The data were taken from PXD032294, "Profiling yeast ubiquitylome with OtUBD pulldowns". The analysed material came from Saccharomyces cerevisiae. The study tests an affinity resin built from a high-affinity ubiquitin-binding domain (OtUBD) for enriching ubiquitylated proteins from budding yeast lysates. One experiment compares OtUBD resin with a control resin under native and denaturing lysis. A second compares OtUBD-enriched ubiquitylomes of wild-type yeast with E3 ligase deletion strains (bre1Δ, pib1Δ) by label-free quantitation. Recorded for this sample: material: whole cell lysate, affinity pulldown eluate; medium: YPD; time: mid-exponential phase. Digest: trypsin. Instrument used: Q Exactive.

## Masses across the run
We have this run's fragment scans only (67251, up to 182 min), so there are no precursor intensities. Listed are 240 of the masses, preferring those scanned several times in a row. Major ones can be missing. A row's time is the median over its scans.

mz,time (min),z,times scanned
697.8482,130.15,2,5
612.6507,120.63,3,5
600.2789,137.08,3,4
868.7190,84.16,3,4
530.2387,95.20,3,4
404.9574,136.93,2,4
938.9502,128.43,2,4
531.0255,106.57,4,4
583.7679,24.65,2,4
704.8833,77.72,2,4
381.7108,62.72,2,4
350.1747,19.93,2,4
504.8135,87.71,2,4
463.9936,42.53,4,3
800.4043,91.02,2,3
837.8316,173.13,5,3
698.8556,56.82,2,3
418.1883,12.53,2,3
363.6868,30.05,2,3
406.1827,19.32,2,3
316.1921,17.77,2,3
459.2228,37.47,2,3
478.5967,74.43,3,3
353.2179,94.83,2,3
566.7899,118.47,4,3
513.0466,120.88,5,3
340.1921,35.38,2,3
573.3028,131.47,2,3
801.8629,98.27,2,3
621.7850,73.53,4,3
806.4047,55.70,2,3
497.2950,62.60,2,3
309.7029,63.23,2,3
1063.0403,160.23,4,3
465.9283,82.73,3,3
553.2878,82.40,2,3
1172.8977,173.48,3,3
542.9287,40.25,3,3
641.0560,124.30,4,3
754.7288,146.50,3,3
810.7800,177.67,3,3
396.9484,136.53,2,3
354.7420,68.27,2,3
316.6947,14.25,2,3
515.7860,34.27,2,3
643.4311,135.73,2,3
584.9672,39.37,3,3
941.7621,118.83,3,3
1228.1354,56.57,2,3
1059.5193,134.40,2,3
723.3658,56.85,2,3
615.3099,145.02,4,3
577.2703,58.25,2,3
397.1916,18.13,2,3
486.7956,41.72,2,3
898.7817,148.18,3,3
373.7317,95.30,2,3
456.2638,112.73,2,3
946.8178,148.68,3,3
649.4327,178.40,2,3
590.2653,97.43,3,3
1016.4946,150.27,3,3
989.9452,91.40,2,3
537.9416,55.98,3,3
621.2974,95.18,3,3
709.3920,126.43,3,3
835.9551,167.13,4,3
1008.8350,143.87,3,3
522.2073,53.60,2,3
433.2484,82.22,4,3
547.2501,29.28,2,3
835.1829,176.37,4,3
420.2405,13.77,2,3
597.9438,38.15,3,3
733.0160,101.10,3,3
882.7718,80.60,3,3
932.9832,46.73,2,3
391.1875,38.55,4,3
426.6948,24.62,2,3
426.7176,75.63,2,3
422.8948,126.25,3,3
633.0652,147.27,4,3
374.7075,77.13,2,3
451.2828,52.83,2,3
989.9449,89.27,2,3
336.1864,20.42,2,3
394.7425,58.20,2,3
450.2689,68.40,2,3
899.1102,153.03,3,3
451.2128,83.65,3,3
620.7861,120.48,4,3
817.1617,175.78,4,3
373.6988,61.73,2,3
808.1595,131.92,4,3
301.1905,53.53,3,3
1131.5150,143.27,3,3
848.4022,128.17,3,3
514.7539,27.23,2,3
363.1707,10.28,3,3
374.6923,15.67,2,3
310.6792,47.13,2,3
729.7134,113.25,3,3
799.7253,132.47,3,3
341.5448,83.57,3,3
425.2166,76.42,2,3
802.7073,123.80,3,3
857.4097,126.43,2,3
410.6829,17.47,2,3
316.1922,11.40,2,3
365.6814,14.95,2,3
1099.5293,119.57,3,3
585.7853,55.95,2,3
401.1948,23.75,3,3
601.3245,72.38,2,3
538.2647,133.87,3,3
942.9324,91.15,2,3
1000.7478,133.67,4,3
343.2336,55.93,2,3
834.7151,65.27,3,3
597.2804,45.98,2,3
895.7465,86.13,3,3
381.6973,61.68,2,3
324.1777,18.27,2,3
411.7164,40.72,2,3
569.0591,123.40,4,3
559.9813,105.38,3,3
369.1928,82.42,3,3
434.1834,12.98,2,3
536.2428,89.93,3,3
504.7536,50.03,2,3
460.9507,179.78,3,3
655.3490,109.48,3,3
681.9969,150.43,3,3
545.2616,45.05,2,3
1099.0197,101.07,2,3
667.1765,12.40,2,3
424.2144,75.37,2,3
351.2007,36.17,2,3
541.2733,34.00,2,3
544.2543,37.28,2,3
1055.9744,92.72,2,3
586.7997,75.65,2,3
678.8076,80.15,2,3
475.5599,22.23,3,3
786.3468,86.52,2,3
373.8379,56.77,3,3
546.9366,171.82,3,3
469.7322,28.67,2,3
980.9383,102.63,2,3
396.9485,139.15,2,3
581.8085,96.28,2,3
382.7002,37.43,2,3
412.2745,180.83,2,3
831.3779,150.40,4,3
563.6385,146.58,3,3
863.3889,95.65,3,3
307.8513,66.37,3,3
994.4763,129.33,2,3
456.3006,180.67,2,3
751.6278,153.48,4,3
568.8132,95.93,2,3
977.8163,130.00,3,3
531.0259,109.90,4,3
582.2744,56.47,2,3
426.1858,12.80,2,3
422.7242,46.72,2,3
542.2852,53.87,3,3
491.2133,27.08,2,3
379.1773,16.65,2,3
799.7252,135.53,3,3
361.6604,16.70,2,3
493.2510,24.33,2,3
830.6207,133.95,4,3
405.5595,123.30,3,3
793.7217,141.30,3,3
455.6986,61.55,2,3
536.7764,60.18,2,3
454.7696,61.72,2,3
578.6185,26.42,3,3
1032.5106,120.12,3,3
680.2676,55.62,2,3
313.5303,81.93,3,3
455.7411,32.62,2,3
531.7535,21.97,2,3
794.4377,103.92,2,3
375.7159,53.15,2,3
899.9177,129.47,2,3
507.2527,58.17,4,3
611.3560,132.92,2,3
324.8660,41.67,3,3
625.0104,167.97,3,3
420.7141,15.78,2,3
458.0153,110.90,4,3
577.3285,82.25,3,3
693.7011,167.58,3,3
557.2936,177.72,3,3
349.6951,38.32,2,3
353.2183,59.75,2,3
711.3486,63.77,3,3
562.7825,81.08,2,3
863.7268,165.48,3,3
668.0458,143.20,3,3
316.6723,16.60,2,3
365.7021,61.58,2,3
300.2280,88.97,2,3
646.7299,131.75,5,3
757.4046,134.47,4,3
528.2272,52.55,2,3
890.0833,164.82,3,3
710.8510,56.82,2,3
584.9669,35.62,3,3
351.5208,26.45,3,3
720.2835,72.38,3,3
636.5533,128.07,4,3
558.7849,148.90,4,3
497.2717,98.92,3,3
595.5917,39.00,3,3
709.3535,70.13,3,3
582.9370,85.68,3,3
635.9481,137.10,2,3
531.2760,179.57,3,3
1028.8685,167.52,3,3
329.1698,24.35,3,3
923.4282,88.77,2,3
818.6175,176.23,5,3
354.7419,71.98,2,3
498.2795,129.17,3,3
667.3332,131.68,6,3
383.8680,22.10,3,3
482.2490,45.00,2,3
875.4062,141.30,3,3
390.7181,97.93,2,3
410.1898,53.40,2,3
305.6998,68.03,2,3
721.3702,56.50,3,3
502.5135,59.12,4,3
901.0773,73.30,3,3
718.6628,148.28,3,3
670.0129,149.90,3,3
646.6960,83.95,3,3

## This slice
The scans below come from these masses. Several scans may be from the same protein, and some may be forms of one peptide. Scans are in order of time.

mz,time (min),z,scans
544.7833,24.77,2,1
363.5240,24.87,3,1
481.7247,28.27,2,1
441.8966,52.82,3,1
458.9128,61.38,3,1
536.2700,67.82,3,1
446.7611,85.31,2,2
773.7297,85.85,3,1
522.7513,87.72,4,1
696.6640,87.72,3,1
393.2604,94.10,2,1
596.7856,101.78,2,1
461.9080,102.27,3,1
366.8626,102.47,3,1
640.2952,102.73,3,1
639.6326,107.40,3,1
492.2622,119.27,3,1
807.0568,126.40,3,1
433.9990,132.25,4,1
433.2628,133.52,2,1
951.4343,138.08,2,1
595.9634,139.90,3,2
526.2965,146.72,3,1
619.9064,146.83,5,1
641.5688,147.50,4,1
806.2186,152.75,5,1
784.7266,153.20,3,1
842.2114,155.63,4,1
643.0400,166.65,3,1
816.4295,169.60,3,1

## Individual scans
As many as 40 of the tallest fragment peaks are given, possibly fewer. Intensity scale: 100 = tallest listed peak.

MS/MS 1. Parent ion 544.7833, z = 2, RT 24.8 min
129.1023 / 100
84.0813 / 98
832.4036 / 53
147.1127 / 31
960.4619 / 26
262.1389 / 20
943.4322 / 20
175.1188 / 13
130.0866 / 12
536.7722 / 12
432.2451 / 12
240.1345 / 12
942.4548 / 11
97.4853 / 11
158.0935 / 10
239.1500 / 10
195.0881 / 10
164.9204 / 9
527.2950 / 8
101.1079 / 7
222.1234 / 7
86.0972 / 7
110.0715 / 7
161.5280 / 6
Ion assignments: 147.11 [y1 +K], 262.14 [y2 +D], 432.25 [y4 +GL], 832.40 [y8], 960.46 [y9 +Q], 942.45 [b9], 129.10 [y1-H2O], 130.09 [y1-NH3], 943.43 [y9-NH3], 239.15 [b2-H2O], 240.13 [b2-NH3], 101.11 [a1], 84.08 [K-NH3 immonium], 86.10 [L/I immonium]
Suggested sequence: KQAEAEGLDK
ID confidence: 99%
Lower-ranked matches: none close

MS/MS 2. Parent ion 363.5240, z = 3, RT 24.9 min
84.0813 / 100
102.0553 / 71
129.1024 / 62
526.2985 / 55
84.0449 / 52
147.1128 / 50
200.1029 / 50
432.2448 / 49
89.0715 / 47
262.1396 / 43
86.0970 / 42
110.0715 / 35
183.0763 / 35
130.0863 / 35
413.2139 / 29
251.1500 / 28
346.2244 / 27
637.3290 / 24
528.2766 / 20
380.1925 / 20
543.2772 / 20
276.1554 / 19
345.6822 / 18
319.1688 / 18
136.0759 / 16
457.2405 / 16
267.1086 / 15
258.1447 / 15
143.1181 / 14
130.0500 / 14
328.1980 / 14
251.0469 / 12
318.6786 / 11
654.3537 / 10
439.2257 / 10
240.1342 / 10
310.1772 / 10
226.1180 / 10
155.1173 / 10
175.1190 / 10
Same neutral mass as scan 1, in a different charge state and at about the same time. The peaks in common include that scan's y1, y2 and y4.
Ion assignments: 147.11 [y1 +K], 262.14 [y2 +D], 432.24 [y4 +GL], 328.20 [b3 +KQA], 457.24 [b4 +E], 528.28 [b5 +A], 129.10 [y1-H2O], 130.09 [y1-NH3], 543.28 [y5-H2O], 240.13 [b2-NH3], 439.23 [b4-H2O], 84.04 [E-H2O immonium], 84.08 [K-NH3 immonium], 86.10 [L/I immonium], 102.06 [E immonium]
Suggested sequence: KQAEAEGLDK
ID confidence: 99%
Lower-ranked matches: none close

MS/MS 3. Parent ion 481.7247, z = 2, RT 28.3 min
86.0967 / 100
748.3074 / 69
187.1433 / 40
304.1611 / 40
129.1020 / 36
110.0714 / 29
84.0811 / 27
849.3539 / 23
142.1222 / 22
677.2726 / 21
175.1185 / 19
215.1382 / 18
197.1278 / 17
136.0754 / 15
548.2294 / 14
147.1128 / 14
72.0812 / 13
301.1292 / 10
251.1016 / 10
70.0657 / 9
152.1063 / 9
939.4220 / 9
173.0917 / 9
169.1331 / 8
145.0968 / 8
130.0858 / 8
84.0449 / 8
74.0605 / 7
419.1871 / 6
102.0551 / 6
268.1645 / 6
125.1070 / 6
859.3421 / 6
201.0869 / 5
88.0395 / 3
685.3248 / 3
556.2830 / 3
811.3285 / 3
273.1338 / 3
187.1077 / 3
Ion assignments: 175.12 [y1 +R], 304.16 [y2 +E], 419.19 [y3 +D], 548.23 [y4 +E], 677.27 [y5 +E], 748.31 [y6 +A], 849.35 [y7 +T], 215.14 [b2 +LT], 197.13 [b2-H2O], 268.16 [b3-H2O], 187.14 [a2], 145.10 [internal-TA-CO], 173.09 [internal-TA], 201.09 [internal-AE], 74.06 [T immonium], 84.04 [E-H2O immonium], 86.10 [L/I immonium], 88.04 [D immonium], 102.06 [E immonium]
Suggested sequence: LTAEEDER
ID confidence: 99%
Lower-ranked matches: none close

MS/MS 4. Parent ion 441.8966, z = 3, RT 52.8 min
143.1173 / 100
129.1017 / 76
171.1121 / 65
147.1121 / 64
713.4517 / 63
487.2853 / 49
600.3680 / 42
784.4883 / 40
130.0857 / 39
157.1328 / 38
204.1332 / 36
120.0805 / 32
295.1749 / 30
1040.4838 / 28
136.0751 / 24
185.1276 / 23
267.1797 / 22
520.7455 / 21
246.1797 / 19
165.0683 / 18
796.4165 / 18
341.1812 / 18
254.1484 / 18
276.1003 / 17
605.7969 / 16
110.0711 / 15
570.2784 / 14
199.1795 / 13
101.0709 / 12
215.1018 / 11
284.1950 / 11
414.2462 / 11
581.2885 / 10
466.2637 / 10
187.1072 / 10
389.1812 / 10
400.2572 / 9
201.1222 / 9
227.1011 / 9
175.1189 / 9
Ion assignments: 147.11 [y1 +K], 204.13 [y2 +G], 466.26 [y4 +YV], 581.29 [y5 +D], 796.42 [y7 +SK], 1040.48 [y9 +DE], 520.75 [y9^2], 570.28 [y10^2 +V], 605.80 [y11^2 +A], 185.13 [b2 +IA], 284.20 [b3 +V], 129.10 [y1-H2O], 130.09 [y1-NH3], 187.11 [y2-NH3], 157.13 [a2], 136.08 [Y immonium]
Suggested sequence: IAVDESKDYVGK
ID confidence: 99%
Lower-ranked matches: none close

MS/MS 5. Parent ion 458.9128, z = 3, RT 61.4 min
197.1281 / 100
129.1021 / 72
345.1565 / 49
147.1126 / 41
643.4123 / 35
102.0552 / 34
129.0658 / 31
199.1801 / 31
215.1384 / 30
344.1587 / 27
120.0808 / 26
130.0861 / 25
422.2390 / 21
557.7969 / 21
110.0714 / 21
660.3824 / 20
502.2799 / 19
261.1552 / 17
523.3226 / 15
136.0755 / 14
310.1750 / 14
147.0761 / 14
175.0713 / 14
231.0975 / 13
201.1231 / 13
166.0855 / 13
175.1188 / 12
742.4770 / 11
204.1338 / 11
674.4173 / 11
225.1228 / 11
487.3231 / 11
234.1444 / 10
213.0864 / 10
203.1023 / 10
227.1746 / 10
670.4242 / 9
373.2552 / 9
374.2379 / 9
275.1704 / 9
Ion assignments: 147.11 [y1 +K], 523.32 [y4 +FTK], 660.38 [y5 +H], 502.28 [y8^2 +TEI], 129.10 [y1-H2O], 130.09 [y1-NH3], 557.80 [y9-H2O^2], 225.12 [b2-H2O], 102.06 [a1], 215.14 [a2], 110.07 [H immonium], 120.08 [F immonium]
Suggested sequence: EIETEIHFTKK
ID confidence: 90%
Lower-ranked matches: none close

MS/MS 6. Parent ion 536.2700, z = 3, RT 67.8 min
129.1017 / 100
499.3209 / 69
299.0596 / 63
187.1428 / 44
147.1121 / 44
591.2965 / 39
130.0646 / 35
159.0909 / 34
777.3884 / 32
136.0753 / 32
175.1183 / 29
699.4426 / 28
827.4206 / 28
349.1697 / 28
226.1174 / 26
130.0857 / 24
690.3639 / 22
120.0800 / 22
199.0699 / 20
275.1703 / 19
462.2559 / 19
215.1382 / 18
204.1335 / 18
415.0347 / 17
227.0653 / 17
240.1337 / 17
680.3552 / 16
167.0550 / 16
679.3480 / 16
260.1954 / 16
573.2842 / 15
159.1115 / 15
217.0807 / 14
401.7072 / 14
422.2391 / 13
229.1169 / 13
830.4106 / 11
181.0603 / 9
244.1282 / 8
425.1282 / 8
Ion assignments: 147.11 [y1 +K], 349.17 [y3 +SD], 462.26 [y4 +I], 591.30 [y5 +E], 690.36 [y6 +V], 777.39 [y7 +S], 129.10 [b2^2 +KK], 830.41 [b6], 130.09 [y1-NH3], 244.13 [y2-H2O], 159.09 [W immonium]
Suggested sequence: KKEEEWSVEISDK
ID confidence: 99%
Lower-ranked matches: none close

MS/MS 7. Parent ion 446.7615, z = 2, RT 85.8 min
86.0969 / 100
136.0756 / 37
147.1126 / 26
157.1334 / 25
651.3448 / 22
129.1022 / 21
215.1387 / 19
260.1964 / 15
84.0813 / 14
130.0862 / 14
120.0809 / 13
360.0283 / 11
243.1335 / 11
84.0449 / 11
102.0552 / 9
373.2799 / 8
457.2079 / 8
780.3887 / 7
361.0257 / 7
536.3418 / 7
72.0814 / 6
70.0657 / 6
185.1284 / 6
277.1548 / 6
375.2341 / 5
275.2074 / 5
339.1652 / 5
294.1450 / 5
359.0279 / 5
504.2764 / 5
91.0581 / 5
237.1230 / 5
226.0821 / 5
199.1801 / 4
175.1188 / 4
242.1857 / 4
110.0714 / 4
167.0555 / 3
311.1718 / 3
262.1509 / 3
Ion assignments: 147.11 [y1 +K], 260.20 [y2 +I], 373.28 [y3 +I], 536.34 [y4 +Y], 129.10 [y1-H2O], 130.09 [y1-NH3], 242.19 [y2-H2O], 226.08 [b2-H2O], 339.17 [b3-H2O], 102.06 [a1], 277.15 [internal-LY], 84.04 [E-H2O immonium], 84.08 [K-NH3 immonium], 86.10 [L/I immonium], 136.08 [Y immonium]
Suggested sequence: ENLYIIK
ID confidence: 75%
Lower-ranked matches: ENIYLLK (confidence 20%)
Looks chimeric with: IEFEISR [z=2] - 175.12 [y1], 243.13 [b2], 262.15 [y2], 375.23 [y3], 504.28 [y4], 651.34 [y5], 780.39 [y6]

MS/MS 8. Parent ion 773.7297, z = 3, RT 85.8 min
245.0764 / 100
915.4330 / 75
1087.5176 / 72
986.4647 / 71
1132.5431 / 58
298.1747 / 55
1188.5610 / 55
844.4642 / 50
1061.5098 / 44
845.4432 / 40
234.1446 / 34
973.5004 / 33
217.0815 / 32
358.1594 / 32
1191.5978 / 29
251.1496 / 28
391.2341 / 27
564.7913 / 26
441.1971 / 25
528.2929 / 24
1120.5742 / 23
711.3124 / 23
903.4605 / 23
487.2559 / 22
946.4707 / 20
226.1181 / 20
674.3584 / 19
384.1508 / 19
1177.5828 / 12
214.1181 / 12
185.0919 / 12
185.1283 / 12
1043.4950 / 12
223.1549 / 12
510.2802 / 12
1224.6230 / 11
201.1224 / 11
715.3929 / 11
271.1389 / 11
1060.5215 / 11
Ion assignments: 674.36 [y6], 844.46 [y8 +GL], 973.50 [y9 +E], 487.26 [y9^2], 1120.57 [y10 +F], 1191.60 [y11 +A], 251.15 [b2 +HL], 715.39 [b6], 903.46 [b8 +TS], 564.79 [b10^2 +PQ], 528.29 [y5-NH3], 223.15 [a2]
Suggested sequence: HLVHEVTSPQAFEGLENAGRK
ID confidence: 90%
Lower-ranked matches: none close

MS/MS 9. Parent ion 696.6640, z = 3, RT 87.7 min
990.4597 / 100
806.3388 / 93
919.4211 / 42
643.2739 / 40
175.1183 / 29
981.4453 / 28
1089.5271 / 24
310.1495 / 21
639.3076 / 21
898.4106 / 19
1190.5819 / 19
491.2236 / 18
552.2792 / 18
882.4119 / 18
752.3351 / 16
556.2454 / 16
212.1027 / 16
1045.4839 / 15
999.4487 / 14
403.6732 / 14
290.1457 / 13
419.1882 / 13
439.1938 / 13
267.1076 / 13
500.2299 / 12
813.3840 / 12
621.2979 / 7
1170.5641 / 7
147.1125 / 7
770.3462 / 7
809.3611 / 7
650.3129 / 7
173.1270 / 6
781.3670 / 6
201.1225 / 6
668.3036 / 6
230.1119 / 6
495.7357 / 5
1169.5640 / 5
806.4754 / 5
Ion assignments: 175.12 [y1 +R], 290.15 [y2 +D], 419.19 [y3 +E], 556.25 [y4 +H], 643.27 [y5 +S], 806.34 [y6 +Y], 403.67 [y6^2], 919.42 [y7 +I], 990.46 [y8 +A], 495.74 [y8^2], 1089.53 [y9 +V], 1190.58 [y10 +T], 310.15 [b3 +TAH], 439.19 [b4 +E], 552.28 [b5 +L], 639.31 [b6 +S], 770.35 [b7 +M], 898.41 [b8 +Q], 999.45 [b9 +T], 500.23 [b9^2], 1169.56 [b11 +VA], 621.30 [b6-H2O], 752.34 [b7-H2O], 981.45 [b9-H2O], 491.22 [b9-H2O^2], 173.13 [internal-LS-CO], 201.12 [internal-LS], 212.10 [internal-QT-H2O], 230.11 [internal-QT], 267.11 [internal-HE]
Suggested sequence: TAHELSMQTVAIYSHEDR
ID confidence: 99%
Lower-ranked matches: none close
Looks chimeric with: KTQEYYTQYTNDYLEK [z=3] - 147.11 [y1], 650.31 [b5], 781.37 [y6], 882.41 [y7], 1045.48 [y8]

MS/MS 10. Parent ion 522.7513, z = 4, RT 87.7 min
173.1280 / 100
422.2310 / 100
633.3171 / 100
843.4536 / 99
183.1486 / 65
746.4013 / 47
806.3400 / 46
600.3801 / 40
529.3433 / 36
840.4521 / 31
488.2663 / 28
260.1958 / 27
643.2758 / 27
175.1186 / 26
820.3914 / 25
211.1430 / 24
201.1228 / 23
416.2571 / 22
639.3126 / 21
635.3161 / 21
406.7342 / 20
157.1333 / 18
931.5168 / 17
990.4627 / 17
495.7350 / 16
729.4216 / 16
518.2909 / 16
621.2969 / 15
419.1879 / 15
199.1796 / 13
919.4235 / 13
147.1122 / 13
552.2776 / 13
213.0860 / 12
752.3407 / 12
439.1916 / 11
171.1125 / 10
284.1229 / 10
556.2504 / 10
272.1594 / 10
Same neutral mass as scan 9, in a different charge state and at about the same time. Recurring here: scan 9's y1, y3, y4, y5, y6, y7, y8 and y8^2.
Ion assignments: 175.12 [y1 +R], 419.19 [y3 +ED], 556.25 [y4 +H], 643.28 [y5 +S], 806.34 [y6 +Y], 919.42 [y7 +I], 990.46 [y8 +A], 495.74 [y8^2], 439.19 [b4], 552.28 [b5 +L], 639.31 [b6 +S], 621.30 [b6-H2O], 752.34 [b7-H2O], 633.32 [b12-NH3^2], 272.16 [internal-TVA]
Suggested sequence: TAHELSMQTVAIYSHEDR
ID confidence: 99%
Lower-ranked matches: none close

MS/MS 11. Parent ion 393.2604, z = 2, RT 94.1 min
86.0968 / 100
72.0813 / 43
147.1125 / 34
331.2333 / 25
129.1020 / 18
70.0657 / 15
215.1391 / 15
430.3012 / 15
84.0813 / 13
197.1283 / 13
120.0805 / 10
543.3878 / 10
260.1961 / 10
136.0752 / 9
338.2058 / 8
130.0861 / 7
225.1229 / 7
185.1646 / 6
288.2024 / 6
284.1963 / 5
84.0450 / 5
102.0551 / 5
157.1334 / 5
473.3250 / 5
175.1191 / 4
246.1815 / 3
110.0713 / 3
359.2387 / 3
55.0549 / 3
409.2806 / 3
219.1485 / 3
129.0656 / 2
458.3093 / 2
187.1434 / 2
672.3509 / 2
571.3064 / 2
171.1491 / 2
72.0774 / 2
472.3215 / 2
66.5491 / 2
Ion assignments: 147.11 [y1 +K], 260.20 [y2 +L], 331.23 [y3 +A], 430.30 [y4 +V], 543.39 [y5 +L], 129.10 [y1-H2O], 130.09 [y1-NH3], 225.12 [b2-H2O], 338.21 [b3-H2O], 102.06 [a1], 215.14 [a2], 284.20 [internal-LVA], 72.08 [V immonium], 84.05 [E-H2O immonium], 84.08 [K-NH3 immonium], 86.10 [L/I immonium]
Suggested sequence: ELLVALK
ID confidence: 95%
Lower-ranked matches: none close

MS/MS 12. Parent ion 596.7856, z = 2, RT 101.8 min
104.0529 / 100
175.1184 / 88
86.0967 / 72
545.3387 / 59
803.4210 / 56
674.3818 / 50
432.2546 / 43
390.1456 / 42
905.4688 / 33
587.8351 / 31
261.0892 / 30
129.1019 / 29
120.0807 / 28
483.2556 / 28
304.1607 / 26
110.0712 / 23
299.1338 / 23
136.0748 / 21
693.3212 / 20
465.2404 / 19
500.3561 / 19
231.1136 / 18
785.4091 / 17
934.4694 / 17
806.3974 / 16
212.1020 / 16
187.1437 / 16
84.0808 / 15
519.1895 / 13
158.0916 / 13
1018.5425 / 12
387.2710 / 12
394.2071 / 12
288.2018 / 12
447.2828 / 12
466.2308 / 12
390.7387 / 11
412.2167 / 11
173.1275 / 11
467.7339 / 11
Ion assignments: 175.12 [y1 +R], 304.16 [y2 +E], 432.25 [y3 +K], 545.34 [y4 +L], 674.38 [y5 +E], 803.42 [y6 +E], 934.47 [y7 +M], 467.73 [y7^2], 390.15 [b3 +[Gln->pyro-Glu]-QFM], 519.19 [b4 +E], 158.09 [y1-NH3], 785.41 [y6-H2O], 231.11 [a2], 261.09 [internal-ME], 84.08 [K-NH3 immonium], 86.10 [L/I immonium], 104.05 [M immonium], 120.08 [F immonium]
Suggested sequence: [Gln->pyro-Glu]-QFMEELKER
ID confidence: 99%
Lower-ranked matches: none close

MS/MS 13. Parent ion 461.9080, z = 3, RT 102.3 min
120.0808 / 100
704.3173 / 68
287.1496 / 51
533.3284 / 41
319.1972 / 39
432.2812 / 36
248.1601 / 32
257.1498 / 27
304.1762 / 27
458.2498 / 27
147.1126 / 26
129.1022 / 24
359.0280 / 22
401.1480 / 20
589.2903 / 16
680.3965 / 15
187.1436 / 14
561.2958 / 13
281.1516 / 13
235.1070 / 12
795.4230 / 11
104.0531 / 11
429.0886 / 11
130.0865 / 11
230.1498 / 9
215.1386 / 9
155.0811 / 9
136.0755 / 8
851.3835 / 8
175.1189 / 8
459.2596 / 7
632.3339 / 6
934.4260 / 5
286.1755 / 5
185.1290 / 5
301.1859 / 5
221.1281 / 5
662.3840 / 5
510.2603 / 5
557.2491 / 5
Ion assignments: 147.11 [y1 +K], 248.16 [y2 +T], 319.20 [y3 +A], 432.28 [y4 +L], 533.33 [y5 +T], 680.40 [y6 +F], 795.42 [y7 +D], 304.18 [b2 +FR], 458.25 [b4 +PG], 589.29 [b5 +M], 704.32 [b6 +D], 851.38 [b7 +F], 129.10 [y1-H2O], 130.09 [y1-NH3], 230.15 [y2-H2O], 301.19 [y3-H2O], 662.38 [y6-H2O], 287.15 [b2-NH3], 934.43 [b8-H2O], 561.30 [a5], 155.08 [internal-PG], 185.13 [internal-LA], 187.14 [internal-TL-CO], 215.14 [internal-TL], 286.18 [internal-TLA], 401.15 [internal-PGMD], 104.05 [M immonium], 120.08 [F immonium]
Suggested sequence: FRPGMDFTLATK
ID confidence: 99%
Lower-ranked matches: none close

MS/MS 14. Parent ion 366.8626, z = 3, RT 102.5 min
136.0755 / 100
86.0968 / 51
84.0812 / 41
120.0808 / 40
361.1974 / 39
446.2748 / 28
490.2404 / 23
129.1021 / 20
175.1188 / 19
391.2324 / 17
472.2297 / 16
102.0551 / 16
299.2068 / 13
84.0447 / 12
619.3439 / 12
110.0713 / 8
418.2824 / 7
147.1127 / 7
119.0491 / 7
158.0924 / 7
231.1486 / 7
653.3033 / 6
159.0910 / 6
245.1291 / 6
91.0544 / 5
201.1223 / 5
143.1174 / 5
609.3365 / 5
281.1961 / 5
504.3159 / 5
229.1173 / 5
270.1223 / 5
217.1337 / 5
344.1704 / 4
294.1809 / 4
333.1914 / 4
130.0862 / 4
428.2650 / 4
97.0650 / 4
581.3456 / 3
Ion assignments: 175.12 [y1 +R], 361.20 [y2 +W], 490.24 [y3 +E], 653.30 [y4 +Y], 299.21 [b3 +KGL], 446.27 [b4 +F], 609.34 [b5 +Y], 158.09 [y1-NH3], 344.17 [y2-NH3], 472.23 [y3-H2O], 281.20 [b3-H2O], 428.27 [b4-H2O], 418.28 [a4], 581.35 [a5], 84.04 [E-H2O immonium], 84.08 [K-NH3 immonium], 86.10 [L/I immonium], 102.06 [E immonium], 120.08 [F immonium], 136.08 [Y immonium], 159.09 [W immonium]
Suggested sequence: KGLFYEWR
ID confidence: 99%
Lower-ranked matches: none close

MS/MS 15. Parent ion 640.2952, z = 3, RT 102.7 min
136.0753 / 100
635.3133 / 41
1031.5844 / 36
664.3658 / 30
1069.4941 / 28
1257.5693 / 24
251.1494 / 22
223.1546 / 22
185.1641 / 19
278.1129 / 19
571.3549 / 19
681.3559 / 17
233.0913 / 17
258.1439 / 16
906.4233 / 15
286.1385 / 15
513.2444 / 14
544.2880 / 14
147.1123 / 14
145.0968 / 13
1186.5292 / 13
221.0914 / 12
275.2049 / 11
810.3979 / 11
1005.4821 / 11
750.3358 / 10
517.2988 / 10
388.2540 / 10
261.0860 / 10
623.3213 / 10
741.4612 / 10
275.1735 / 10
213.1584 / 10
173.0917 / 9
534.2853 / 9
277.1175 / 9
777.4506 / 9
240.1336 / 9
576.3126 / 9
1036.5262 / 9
Ion assignments: 147.11 [y1 +K], 275.20 [y2 +K], 534.29 [y5 +GSD], 681.36 [y6 +F], 810.40 [y7 +E], 1186.53 [y10 +DNF], 1257.57 [y11 +A], 278.11 [b2 +YN], 261.09 [b2-NH3], 286.14 [internal-ADV], 136.08 [Y immonium]
Suggested sequence: YNADVVADNFEFGSDKK
ID confidence: 90%
Lower-ranked matches: none close

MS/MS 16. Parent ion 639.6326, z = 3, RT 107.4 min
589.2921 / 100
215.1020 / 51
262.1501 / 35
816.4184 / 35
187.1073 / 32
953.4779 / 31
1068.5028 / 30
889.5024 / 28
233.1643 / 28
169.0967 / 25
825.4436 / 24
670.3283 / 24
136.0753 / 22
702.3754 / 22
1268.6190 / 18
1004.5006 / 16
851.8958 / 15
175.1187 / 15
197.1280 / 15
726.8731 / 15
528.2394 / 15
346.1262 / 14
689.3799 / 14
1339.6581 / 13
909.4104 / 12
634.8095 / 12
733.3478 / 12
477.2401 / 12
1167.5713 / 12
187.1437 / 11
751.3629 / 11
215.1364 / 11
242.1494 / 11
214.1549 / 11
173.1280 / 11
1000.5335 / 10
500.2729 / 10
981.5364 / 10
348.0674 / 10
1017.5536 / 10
Ion assignments: 175.12 [y1 +R], 262.15 [y2 +S], 589.29 [y5 +PTE], 702.38 [y6 +I], 816.42 [y7 +N], 953.48 [y8 +H], 477.24 [y8^2], 1068.50 [y9 +D], 1167.57 [y10 +V], 1268.62 [y11 +T], 634.81 [y11^2], 1339.66 [y12 +A], 670.33 [y12^2], 726.87 [y13^2 +L], 851.90 [y15^2 +C[Methylthio]T], 909.41 [y16^2 +D], 215.10 [b2 +VD], 187.11 [a2], 187.14 [internal-TL-CO], 197.13 [internal-TL-H2O], 215.14 [internal-TL]
Suggested sequence: VDC[Methylthio]TLATVDHNIPTESR
ID confidence: 99%
Lower-ranked matches: none close

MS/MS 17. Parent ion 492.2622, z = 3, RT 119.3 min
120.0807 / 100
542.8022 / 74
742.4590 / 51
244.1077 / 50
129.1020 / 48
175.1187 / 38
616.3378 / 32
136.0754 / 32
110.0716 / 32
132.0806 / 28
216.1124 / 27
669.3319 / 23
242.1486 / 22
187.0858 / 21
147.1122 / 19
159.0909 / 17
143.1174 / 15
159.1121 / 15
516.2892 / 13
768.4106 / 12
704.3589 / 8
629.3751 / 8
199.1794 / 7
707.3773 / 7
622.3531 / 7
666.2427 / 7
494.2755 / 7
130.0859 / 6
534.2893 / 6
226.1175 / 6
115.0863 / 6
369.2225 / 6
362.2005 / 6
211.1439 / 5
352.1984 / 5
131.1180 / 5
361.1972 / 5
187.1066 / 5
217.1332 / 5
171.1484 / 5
Ion assignments: 175.12 [y1 +R], 494.28 [y8^2], 542.80 [y9^2 +P], 616.34 [y10^2 +F], 244.11 [b2 +GW], 534.29 [y9-NH3^2], 216.11 [a2], 211.14 [internal-PL], 226.12 [internal-PQ], 361.20 [internal-FGR], 120.08 [F immonium], 159.09 [W immonium]
Suggested sequence: GWFPQNFGRPLR
ID confidence: 90%
Lower-ranked matches: none close

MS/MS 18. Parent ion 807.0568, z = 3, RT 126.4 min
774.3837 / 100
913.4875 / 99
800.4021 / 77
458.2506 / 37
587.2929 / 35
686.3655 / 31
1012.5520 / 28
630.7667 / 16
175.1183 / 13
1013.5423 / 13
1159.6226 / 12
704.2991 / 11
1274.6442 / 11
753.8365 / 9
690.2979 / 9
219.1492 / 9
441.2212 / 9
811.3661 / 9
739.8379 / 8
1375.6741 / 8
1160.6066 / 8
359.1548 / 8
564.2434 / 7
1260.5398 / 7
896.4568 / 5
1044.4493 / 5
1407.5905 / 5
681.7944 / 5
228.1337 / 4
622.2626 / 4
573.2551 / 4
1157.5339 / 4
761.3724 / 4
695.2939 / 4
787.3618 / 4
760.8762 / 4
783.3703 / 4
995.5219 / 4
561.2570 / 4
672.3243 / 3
Ion assignments: 175.12 [y1 +R], 458.25 [y3 +PW], 587.29 [y4 +E], 686.37 [y5 +V], 800.40 [y6 +N], 913.49 [y7 +L], 1012.55 [y8 +V], 1159.62 [y9 +F], 1274.64 [y10 +D], 1375.67 [y11 +T], 359.15 [b3 +KDD], 672.32 [b6 +QGK], 787.36 [b7 +D], 1044.45 [b9 +QE], 573.26 [b10^2 +T], 1260.54 [b11 +D], 630.77 [b11^2], 1407.59 [b12 +F], 704.30 [b12^2], 753.84 [b13^2 +V], 441.22 [y3-NH3], 783.37 [y6-NH3], 896.46 [y7-NH3], 995.52 [y8-NH3], 564.24 [b10-H2O^2], 622.26 [b11-NH3^2], 695.29 [b12-H2O^2], 228.13 [internal-LN]
Suggested sequence: KDDQGKDQETDFVLNVEPWR
ID confidence: 99%
Lower-ranked matches: none close

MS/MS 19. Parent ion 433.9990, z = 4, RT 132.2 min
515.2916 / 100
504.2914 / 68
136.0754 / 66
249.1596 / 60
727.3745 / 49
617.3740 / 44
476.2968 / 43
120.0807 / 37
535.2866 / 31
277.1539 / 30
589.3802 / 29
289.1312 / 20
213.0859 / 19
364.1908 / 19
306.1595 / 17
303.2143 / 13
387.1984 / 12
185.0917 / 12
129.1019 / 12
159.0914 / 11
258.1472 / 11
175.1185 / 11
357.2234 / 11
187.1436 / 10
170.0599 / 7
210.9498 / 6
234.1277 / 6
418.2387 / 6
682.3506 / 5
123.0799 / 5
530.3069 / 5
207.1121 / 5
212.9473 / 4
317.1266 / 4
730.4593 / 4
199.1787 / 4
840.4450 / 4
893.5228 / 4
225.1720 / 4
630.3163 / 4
Ion assignments: 303.21 [y2 +RK], 418.24 [y3 +D], 515.29 [y4 +P], 258.15 [y4^2], 630.32 [y5 +D], 727.37 [y6 +P], 364.19 [y6^2], 840.45 [y7 +L], 357.22 [b3 +RIS], 504.29 [b4 +F], 617.37 [b5 +I], 730.46 [b6 +L], 893.52 [b7 +Y], 129.10 [y1-H2O], 476.30 [a4], 589.38 [a5], 185.09 [internal-PD-CO], 213.09 [internal-PD], 249.16 [internal-LY-CO], 277.15 [internal-LY], 120.08 [F immonium], 136.08 [Y immonium]
Suggested sequence: RISFILYLPDPDRK
ID confidence: 99%
Lower-ranked matches: none close

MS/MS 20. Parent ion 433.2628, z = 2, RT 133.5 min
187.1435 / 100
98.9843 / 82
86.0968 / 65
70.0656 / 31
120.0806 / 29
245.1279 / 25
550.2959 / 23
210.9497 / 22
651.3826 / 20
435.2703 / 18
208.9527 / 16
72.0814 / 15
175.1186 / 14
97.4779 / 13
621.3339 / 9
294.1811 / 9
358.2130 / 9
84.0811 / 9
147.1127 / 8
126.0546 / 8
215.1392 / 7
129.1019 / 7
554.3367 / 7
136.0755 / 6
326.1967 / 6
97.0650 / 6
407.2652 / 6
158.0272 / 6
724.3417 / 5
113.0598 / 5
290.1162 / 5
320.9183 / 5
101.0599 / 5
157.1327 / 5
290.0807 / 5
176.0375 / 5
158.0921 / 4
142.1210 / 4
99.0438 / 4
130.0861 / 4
Ion assignments: 147.11 [y1 +K], 294.18 [y2 +F], 407.27 [y3 +L], 554.34 [y4 +F], 651.38 [y5 +P], 326.20 [y5^2], 215.14 [b2 +TI], 129.10 [y1-H2O], 130.09 [y1-NH3], 187.14 [a2], 245.13 [internal-PF], 358.21 [internal-IPF], 70.07 [P immonium], 84.08 [K-NH3 immonium], 86.10 [L/I immonium], 120.08 [F immonium]
Suggested sequence: TIPFLFK
ID confidence: 99%
Lower-ranked matches: none close

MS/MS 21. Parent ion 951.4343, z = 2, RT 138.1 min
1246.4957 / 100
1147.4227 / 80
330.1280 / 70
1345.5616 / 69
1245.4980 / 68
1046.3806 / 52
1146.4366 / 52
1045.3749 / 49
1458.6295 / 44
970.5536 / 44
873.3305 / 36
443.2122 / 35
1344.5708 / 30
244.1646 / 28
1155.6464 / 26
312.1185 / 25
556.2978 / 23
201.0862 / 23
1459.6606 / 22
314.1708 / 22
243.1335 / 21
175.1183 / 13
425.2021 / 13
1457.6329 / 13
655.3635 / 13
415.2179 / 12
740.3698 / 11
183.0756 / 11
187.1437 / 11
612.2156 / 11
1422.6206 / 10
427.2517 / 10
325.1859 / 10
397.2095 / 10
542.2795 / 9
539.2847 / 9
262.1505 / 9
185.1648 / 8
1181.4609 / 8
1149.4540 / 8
Ion assignments: 175.12 [y1 +R], 262.15 [y2 +S], 612.22 [y6], 873.33 [y8 +NF], 1045.37 [y10 +GD], 1146.44 [y11 +T], 1245.50 [y12 +V], 1344.57 [y13 +V], 1457.63 [y14 +L], 201.09 [b2 +EA], 330.13 [b3 +E], 443.21 [b4 +I], 556.30 [b5 +L], 655.36 [b6 +V], 183.08 [b2-H2O], 312.12 [b3-H2O], 425.20 [b4-H2O], 415.22 [a4], 243.13 [internal-EI], 314.17 [internal-AEI], 427.25 [internal-AEIL], 1046.38 [y10+i], 1246.50 [y12+i], 1458.63 [y14+i]
Suggested sequence: EAEILVVTGDNFGC[Methylthio]GSSR with an M+2 precursor
ID confidence: 99%
Lower-ranked matches: none close

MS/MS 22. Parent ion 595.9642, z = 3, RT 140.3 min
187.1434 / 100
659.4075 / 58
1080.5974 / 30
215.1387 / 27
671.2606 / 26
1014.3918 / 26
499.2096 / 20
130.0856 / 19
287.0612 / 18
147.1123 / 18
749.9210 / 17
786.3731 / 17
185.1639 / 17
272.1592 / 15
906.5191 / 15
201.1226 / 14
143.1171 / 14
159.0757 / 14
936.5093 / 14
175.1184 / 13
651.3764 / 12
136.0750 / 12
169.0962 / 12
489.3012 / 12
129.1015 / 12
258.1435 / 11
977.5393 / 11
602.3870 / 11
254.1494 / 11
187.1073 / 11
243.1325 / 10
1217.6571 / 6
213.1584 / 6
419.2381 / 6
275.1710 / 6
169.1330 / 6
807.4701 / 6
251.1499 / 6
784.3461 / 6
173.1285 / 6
Ion assignments: 147.11 [y1 +K], 275.17 [y2 +Q], 489.30 [y4 +TL], 602.39 [y5 +I], 659.41 [y6 +G], 287.06 [b2 +HC[Methylthio]], 499.21 [b4 +LV], 671.26 [b6 +N[Deamidated]G], 784.35 [b7 +L], 1014.39 [b9 +DD], 129.10 [y1-H2O], 130.09 [y1-NH3], 258.14 [y2-NH3], 254.15 [internal-GIT-H2O], 272.16 [internal-GIT]
Suggested sequence: HC[Methylthio]LVN[Deamidated]GLDDIGITLQK
ID confidence: 95%
Lower-ranked matches: none close

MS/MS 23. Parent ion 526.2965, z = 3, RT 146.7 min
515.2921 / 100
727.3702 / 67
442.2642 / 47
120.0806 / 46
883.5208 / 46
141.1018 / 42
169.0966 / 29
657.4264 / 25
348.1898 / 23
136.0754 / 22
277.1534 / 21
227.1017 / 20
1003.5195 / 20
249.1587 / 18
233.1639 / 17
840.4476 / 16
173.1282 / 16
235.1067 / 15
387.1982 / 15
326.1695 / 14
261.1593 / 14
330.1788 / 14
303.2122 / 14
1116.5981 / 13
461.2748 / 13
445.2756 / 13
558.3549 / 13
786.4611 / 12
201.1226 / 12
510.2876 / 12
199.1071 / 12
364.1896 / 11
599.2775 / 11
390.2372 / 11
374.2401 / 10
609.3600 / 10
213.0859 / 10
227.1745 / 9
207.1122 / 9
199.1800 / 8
Relative to scan 19, this peptide measures about 156.10 Da lighter. Recurring here: that scan's y2, y4, y6, y6^2 and y7. Shifted by that mass: that scan's b3 to 201.12 (b2 here), b4 to 348.19 (b3 here), b5 to 461.27 (b4 here).
Ion assignments: 303.21 [y2 +RK], 515.29 [y4 +PD], 727.37 [y6 +PD], 364.19 [y6^2], 840.45 [y7 +L], 1003.52 [y8 +Y], 1116.60 [y9 +L], 201.12 [b2 +IS], 348.19 [b3 +F], 461.27 [b4 +I], 330.18 [b3-H2O], 173.13 [a2], 199.18 [internal-IL-CO], 207.11 [internal-SF-CO], 213.09 [internal-PD], 227.17 [internal-IL], 233.16 [internal-FI-CO], 235.11 [internal-SF], 249.16 [internal-LY-CO], 261.16 [internal-FI], 277.15 [internal-LY], 326.17 [internal-LPD], 374.24 [internal-FIL], 390.24 [internal-ILY], 120.08 [F immonium], 136.08 [Y immonium]
Suggested sequence: ISFILYLPDPDRK
ID confidence: 99%
Lower-ranked matches: none close

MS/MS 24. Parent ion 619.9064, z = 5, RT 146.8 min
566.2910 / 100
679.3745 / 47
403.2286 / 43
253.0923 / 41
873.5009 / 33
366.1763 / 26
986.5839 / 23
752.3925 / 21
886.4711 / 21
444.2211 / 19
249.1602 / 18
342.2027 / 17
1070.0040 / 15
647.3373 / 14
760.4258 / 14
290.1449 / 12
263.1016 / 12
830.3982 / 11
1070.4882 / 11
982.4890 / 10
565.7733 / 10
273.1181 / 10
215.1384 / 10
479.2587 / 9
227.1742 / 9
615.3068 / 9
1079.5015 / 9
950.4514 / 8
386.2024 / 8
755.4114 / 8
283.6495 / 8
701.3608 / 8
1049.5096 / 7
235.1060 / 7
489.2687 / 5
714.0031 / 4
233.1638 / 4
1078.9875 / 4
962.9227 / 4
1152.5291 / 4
Ion assignments: 290.14 [y2 +DR], 403.23 [y3 +I], 566.29 [y4 +Y], 283.65 [y4^2], 679.37 [y5 +L], 215.14 [b2 +TL], 982.49 [b8], 1078.99 [b19^2], 1152.53 [b20^2 +F], 273.12 [y2-NH3], 386.20 [y3-NH3], 1070.49 [b19-NH3^2], 227.17 [internal-LL], 235.11 [internal-SF], 263.10 [internal-FD]
Suggested sequence: TLYDKVFDAHVVHQDEN[Deamidated]GSFLLYIDR
ID confidence: 85%
Lower-ranked matches: another sequence or form (confidence 15%)

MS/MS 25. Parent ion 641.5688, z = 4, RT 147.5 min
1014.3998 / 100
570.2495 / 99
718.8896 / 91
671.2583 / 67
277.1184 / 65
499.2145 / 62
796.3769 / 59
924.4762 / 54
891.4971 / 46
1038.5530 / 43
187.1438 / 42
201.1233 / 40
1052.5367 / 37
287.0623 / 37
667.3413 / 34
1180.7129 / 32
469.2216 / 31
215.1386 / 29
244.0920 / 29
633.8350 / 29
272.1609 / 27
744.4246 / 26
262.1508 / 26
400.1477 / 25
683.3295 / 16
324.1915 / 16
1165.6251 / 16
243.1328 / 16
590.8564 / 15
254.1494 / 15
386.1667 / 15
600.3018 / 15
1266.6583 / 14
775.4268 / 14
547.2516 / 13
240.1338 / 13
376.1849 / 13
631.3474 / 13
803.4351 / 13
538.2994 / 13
Compared with scan 22, this peptide measures about 777.38 Da heavier. Shared peaks include that scan's b2, b4, b6 and b9. Moved by the same mass: that scan's y1 to 924.48 (y7 here), y2 to 1052.54 (y8 here), y4 to 1266.66 (y10 here).
Ion assignments: 262.15 [y2 +SR], 538.30 [y4 +YI], 667.34 [y5 +E], 796.38 [y6 +E], 924.48 [y7 +K], 1052.54 [y8 +Q], 1165.63 [y9 +L], 1266.66 [y10 +T], 633.84 [y10^2], 718.89 [y12^2 +GI], 775.43 [y13^2 +I], 287.06 [b2 +HC[Methylthio]], 400.15 [b3 +L], 499.21 [b4 +V], 671.26 [b6 +N[Deamidated]G], 1014.40 [b9 +LDD], 187.14 [internal-IT-CO], 201.12 [internal-IS], 215.14 [internal-IT], 254.15 [internal-GIT-H2O], 272.16 [internal-GIT]
Suggested sequence: HC[Methylthio]LVN[Deamidated]GLDDIGITLQKEEYISR
ID confidence: 95%
Lower-ranked matches: none close

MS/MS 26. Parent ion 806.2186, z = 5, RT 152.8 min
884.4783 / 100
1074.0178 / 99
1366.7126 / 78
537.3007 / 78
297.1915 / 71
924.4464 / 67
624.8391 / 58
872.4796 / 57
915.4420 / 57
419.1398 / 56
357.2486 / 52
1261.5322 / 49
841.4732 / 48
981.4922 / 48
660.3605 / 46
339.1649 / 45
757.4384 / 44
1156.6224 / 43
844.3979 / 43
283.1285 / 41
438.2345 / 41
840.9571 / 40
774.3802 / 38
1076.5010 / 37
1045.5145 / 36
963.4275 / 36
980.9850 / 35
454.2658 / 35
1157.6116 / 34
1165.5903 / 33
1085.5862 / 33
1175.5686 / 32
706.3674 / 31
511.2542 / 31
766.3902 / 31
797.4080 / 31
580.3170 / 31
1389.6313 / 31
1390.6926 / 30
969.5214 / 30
Ion assignments: 357.25 [y3 +IPK], 757.44 [y7], 872.48 [y8 +D], 1085.59 [y10 +NV], 1156.62 [y11 +A], 537.30 [y15^3], 840.96 [y16^2 +A], 884.48 [y17^2 +S], 969.52 [y19^2 +GI], 419.14 [b4], 1261.53 [b13], 1389.63 [b14 +K], 924.45 [b18^2], 980.99 [b19^2 +L], 1045.51 [b20^2 +E], 1074.02 [b21^2 +G], 981.49 [b29^3], 915.44 [b18-H2O^2], 297.19 [internal-PAK], 454.27 [internal-PLDK]
Suggested sequence: SDDTPAKPSSSGMKPFLTLEGISAPLDKANVDTDAIIPK
ID confidence: 90%
Lower-ranked matches: none close

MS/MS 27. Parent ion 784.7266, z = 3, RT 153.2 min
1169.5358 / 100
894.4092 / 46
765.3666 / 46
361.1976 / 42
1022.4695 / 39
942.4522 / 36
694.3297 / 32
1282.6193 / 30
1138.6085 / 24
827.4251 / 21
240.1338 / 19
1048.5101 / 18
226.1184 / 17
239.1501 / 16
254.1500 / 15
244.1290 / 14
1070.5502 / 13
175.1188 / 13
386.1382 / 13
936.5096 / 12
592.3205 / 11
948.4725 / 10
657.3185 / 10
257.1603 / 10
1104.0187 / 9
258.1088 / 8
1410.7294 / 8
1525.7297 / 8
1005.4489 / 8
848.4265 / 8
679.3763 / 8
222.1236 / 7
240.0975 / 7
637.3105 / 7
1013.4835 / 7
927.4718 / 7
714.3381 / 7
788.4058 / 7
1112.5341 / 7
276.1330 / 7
Ion assignments: 175.12 [y1 +R], 361.20 [y2 +W], 637.31 [y4 +FE], 694.33 [y5 +G], 765.37 [y6 +A], 894.41 [y7 +E], 1022.47 [y8 +Q], 1169.54 [y9 +F], 1282.62 [y10 +I], 1525.73 [y12 +DK], 848.43 [y14^2 +GL], 948.47 [y16^2 +AE], 1048.51 [y18^2 +AE], 1112.53 [y19^2 +Q], 257.16 [b2 +KQ], 657.32 [b6], 714.34 [b7 +G], 827.43 [b8 +L], 942.45 [b9 +D], 1070.55 [b10 +K], 592.32 [b11^2 +I], 1005.45 [y8-NH3], 1104.02 [y19-NH3^2], 239.15 [b2-H2O], 240.13 [b2-NH3], 240.10 [internal-QE-H2O], 244.13 [internal-DK], 258.11 [internal-QE], 276.13 [internal-FQ]
Suggested sequence: KQAEAEGLDKIFQEAGFEWR
ID confidence: 99%
Lower-ranked matches: none close

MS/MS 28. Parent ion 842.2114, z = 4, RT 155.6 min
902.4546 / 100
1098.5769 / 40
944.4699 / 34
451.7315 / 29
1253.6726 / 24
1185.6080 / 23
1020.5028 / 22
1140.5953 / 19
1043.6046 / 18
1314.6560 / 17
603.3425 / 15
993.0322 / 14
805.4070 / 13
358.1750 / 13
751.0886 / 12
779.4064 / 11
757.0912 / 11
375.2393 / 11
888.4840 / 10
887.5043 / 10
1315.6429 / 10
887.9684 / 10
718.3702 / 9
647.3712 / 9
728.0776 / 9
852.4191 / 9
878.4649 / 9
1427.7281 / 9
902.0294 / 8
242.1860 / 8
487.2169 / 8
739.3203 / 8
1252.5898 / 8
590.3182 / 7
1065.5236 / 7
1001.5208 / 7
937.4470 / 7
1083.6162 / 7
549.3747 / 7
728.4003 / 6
Ion assignments: 603.34 [y5], 718.37 [y6 +D], 805.41 [y7 +S], 902.45 [y8 +P], 451.73 [y8^2], 1001.52 [y9 +V], 1098.58 [y10 +P], 1185.61 [y11 +S], 1314.66 [y12 +E], 1427.73 [y13 +L], 887.97 [y16^2 +PLH], 993.03 [y18^2 +PL], 358.18 [b3 +[Gln->pyro-Glu]-QFV], 487.22 [b4 +E], 944.47 [b8], 1140.60 [b10 +PV], 1253.67 [b11 +I], 242.19 [internal-KL]
Suggested sequence: [Gln->pyro-Glu]-QFVESEKLPVIKPLPLHLESPVPSDIDISR
ID confidence: 99%
Lower-ranked matches: none close

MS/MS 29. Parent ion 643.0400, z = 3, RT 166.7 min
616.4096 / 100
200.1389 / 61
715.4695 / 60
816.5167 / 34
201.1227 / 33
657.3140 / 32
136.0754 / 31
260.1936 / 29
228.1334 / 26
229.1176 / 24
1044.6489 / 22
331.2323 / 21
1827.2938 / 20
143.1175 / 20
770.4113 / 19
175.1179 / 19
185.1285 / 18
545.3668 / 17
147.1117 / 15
Ion assignments: 147.11 [y1 +K], 260.19 [y2 +I], 331.23 [y3 +A], 545.37 [y5 +TI], 616.41 [y6 +A], 715.47 [y7 +V], 816.52 [y8 +T], 1044.65 [y10 +DL], 228.13 [b2 +NL], 657.31 [b6], 770.41 [b7 +I], 200.14 [a2], 185.13 [internal-AI], 201.12 [internal-TV], 229.12 [internal-ID]
Suggested sequence: NLTEQAIIDLTVATIAIK
ID confidence: 99%
Lower-ranked matches: none close

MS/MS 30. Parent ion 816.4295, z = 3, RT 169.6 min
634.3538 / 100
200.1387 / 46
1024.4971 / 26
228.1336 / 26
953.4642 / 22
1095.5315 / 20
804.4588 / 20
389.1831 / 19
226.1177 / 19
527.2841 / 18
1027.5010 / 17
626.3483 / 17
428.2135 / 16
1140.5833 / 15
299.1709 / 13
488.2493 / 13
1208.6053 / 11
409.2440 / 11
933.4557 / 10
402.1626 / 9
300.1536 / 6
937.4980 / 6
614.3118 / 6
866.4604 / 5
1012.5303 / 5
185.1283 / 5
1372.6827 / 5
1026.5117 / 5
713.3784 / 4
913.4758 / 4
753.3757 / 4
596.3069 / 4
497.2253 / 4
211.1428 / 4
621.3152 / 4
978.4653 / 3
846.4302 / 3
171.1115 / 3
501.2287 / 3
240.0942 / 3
Ion assignments: 409.24 [y3 +YVK], 634.35 [y5 +PQ], 804.46 [y7 +GI], 953.46 [y8 +C[Methylthio]], 1024.50 [y9 +A], 1095.53 [y10 +A], 1208.61 [y11 +I], 228.13 [b2 +NI], 299.17 [b3 +A], 428.21 [b4 +E], 527.28 [b5 +V], 626.35 [b6 +V], 713.38 [b7 +S], 1027.50 [b10 +QAD], 1140.58 [b11 +I], 200.14 [a2], 171.11 [internal-GI], 185.13 [internal-IA], 211.14 [internal-IP], 226.12 [internal-PQ], 300.15 [internal-AEV], 389.18 [internal-PQY], 402.16 [internal-SQAD], 488.25 [internal-PQYV]
Suggested sequence: NIAEVVSQADIVIAAC[Methylthio]GIPQYVK
ID confidence: 99%
Lower-ranked matches: none close

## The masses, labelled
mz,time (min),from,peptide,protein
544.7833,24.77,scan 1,KQAEAEGLDK,LEU1
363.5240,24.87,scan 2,KQAEAEGLDK,LEU1
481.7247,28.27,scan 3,LTAEEDER,ENT1
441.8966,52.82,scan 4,IAVDESKDYVGK,VID27
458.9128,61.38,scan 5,EIETEIHFTKK,TPA1
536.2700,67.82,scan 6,KKEEEWSVEISDK,VID27
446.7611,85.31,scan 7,ENLYIIK (I or L uncertain),ENT1 (or a close relative)
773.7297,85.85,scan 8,HLVHEVTSPQAFEGLENAGRK,LEU1
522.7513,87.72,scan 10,TAHELSMQTVAIYSHEDR,PYC1
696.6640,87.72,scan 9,TAHELSMQTVAIYSHEDR,PYC1
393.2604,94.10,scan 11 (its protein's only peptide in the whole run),ELLVALK,KIC1 (rests on one peptide)
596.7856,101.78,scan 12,[Gln->pyro-Glu]-QFMEELKER,CDC3
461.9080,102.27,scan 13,FRPGMDFTLATK,TPA1
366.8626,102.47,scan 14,KGLFYEWR,LEU1
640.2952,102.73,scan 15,YNADVVADNFEFGSDKK,VID27
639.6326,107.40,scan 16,VDC[Methylthio]TLATVDHNIPTESR,LEU1
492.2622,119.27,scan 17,GWFPQNFGRPLR,CDC25
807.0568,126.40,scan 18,KDDQGKDQETDFVLNVEPWR,LEU1
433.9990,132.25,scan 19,RISFILYLPDPDRK,TPA1
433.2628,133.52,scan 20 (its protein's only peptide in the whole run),TIPFLFK,MRX3 (rests on one peptide)
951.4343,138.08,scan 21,EAEILVVTGDNFGC[Methylthio]GSSR with an M+2 precursor,LEU1
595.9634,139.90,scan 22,HC[Methylthio]LVN[Deamidated]GLDDIGITLQK,LEU1
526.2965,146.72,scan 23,ISFILYLPDPDRK,TPA1
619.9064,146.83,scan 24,TLYDKVFDAHVVHQDEN[Deamidated]GSFLLYIDR,LEU1
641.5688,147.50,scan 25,HC[Methylthio]LVN[Deamidated]GLDDIGITLQKEEYISR,LEU1
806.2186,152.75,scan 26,SDDTPAKPSSSGMKPFLTLEGISAPLDKANVDTDAIIPK,LEU1
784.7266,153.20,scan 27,KQAEAEGLDKIFQEAGFEWR,LEU1
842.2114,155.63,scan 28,[Gln->pyro-Glu]-QFVESEKLPVIKPLPLHLESPVPSDIDISR,MIS1
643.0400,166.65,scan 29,NLTEQAIIDLTVATIAIK,ADE17
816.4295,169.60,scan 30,NIAEVVSQADIVIAAC[Methylthio]GIPQYVK,MIS1

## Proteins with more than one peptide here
- Scans 1, 2, 8, 14, 16, 18, 21, 22, 24, 25, 26 and 27: 11 peptides of 3-isopropylmalate dehydratase (LEU1, P07264). These scans cover residues 11-57, 61-77, 398-417, 533-571, 584-591, 594-631 and 717-738 of its 779 residues.
- Scans 3 and 7: 2 peptides of Epsin-1 (ENT1, Q12518). These scans cover residues 97-103 and 179-186 of its 454 residues. 1 of the peptides could also come from a close relative.
- Scans 4, 6 and 15: 3 peptides of Vacuolar import and degradation protein 27 (VID27, P40157). These scans cover residues 92-104, 554-565 and 730-746 of its 782 residues.
- Scans 5, 13, 19 and 23: 4 peptides of Prolyl 3,4-dihydroxylase TPA1 (TPA1, P40032). These scans cover residues 73-83, 167-180 and 505-516 of its 644 residues.
- Scans 28 and 30: 2 peptides of C-1-tetrahydrofolate synthase, mitochondrial (MIS1, P09440). These scans cover residues 230-252 and 323-352 of its 975 residues.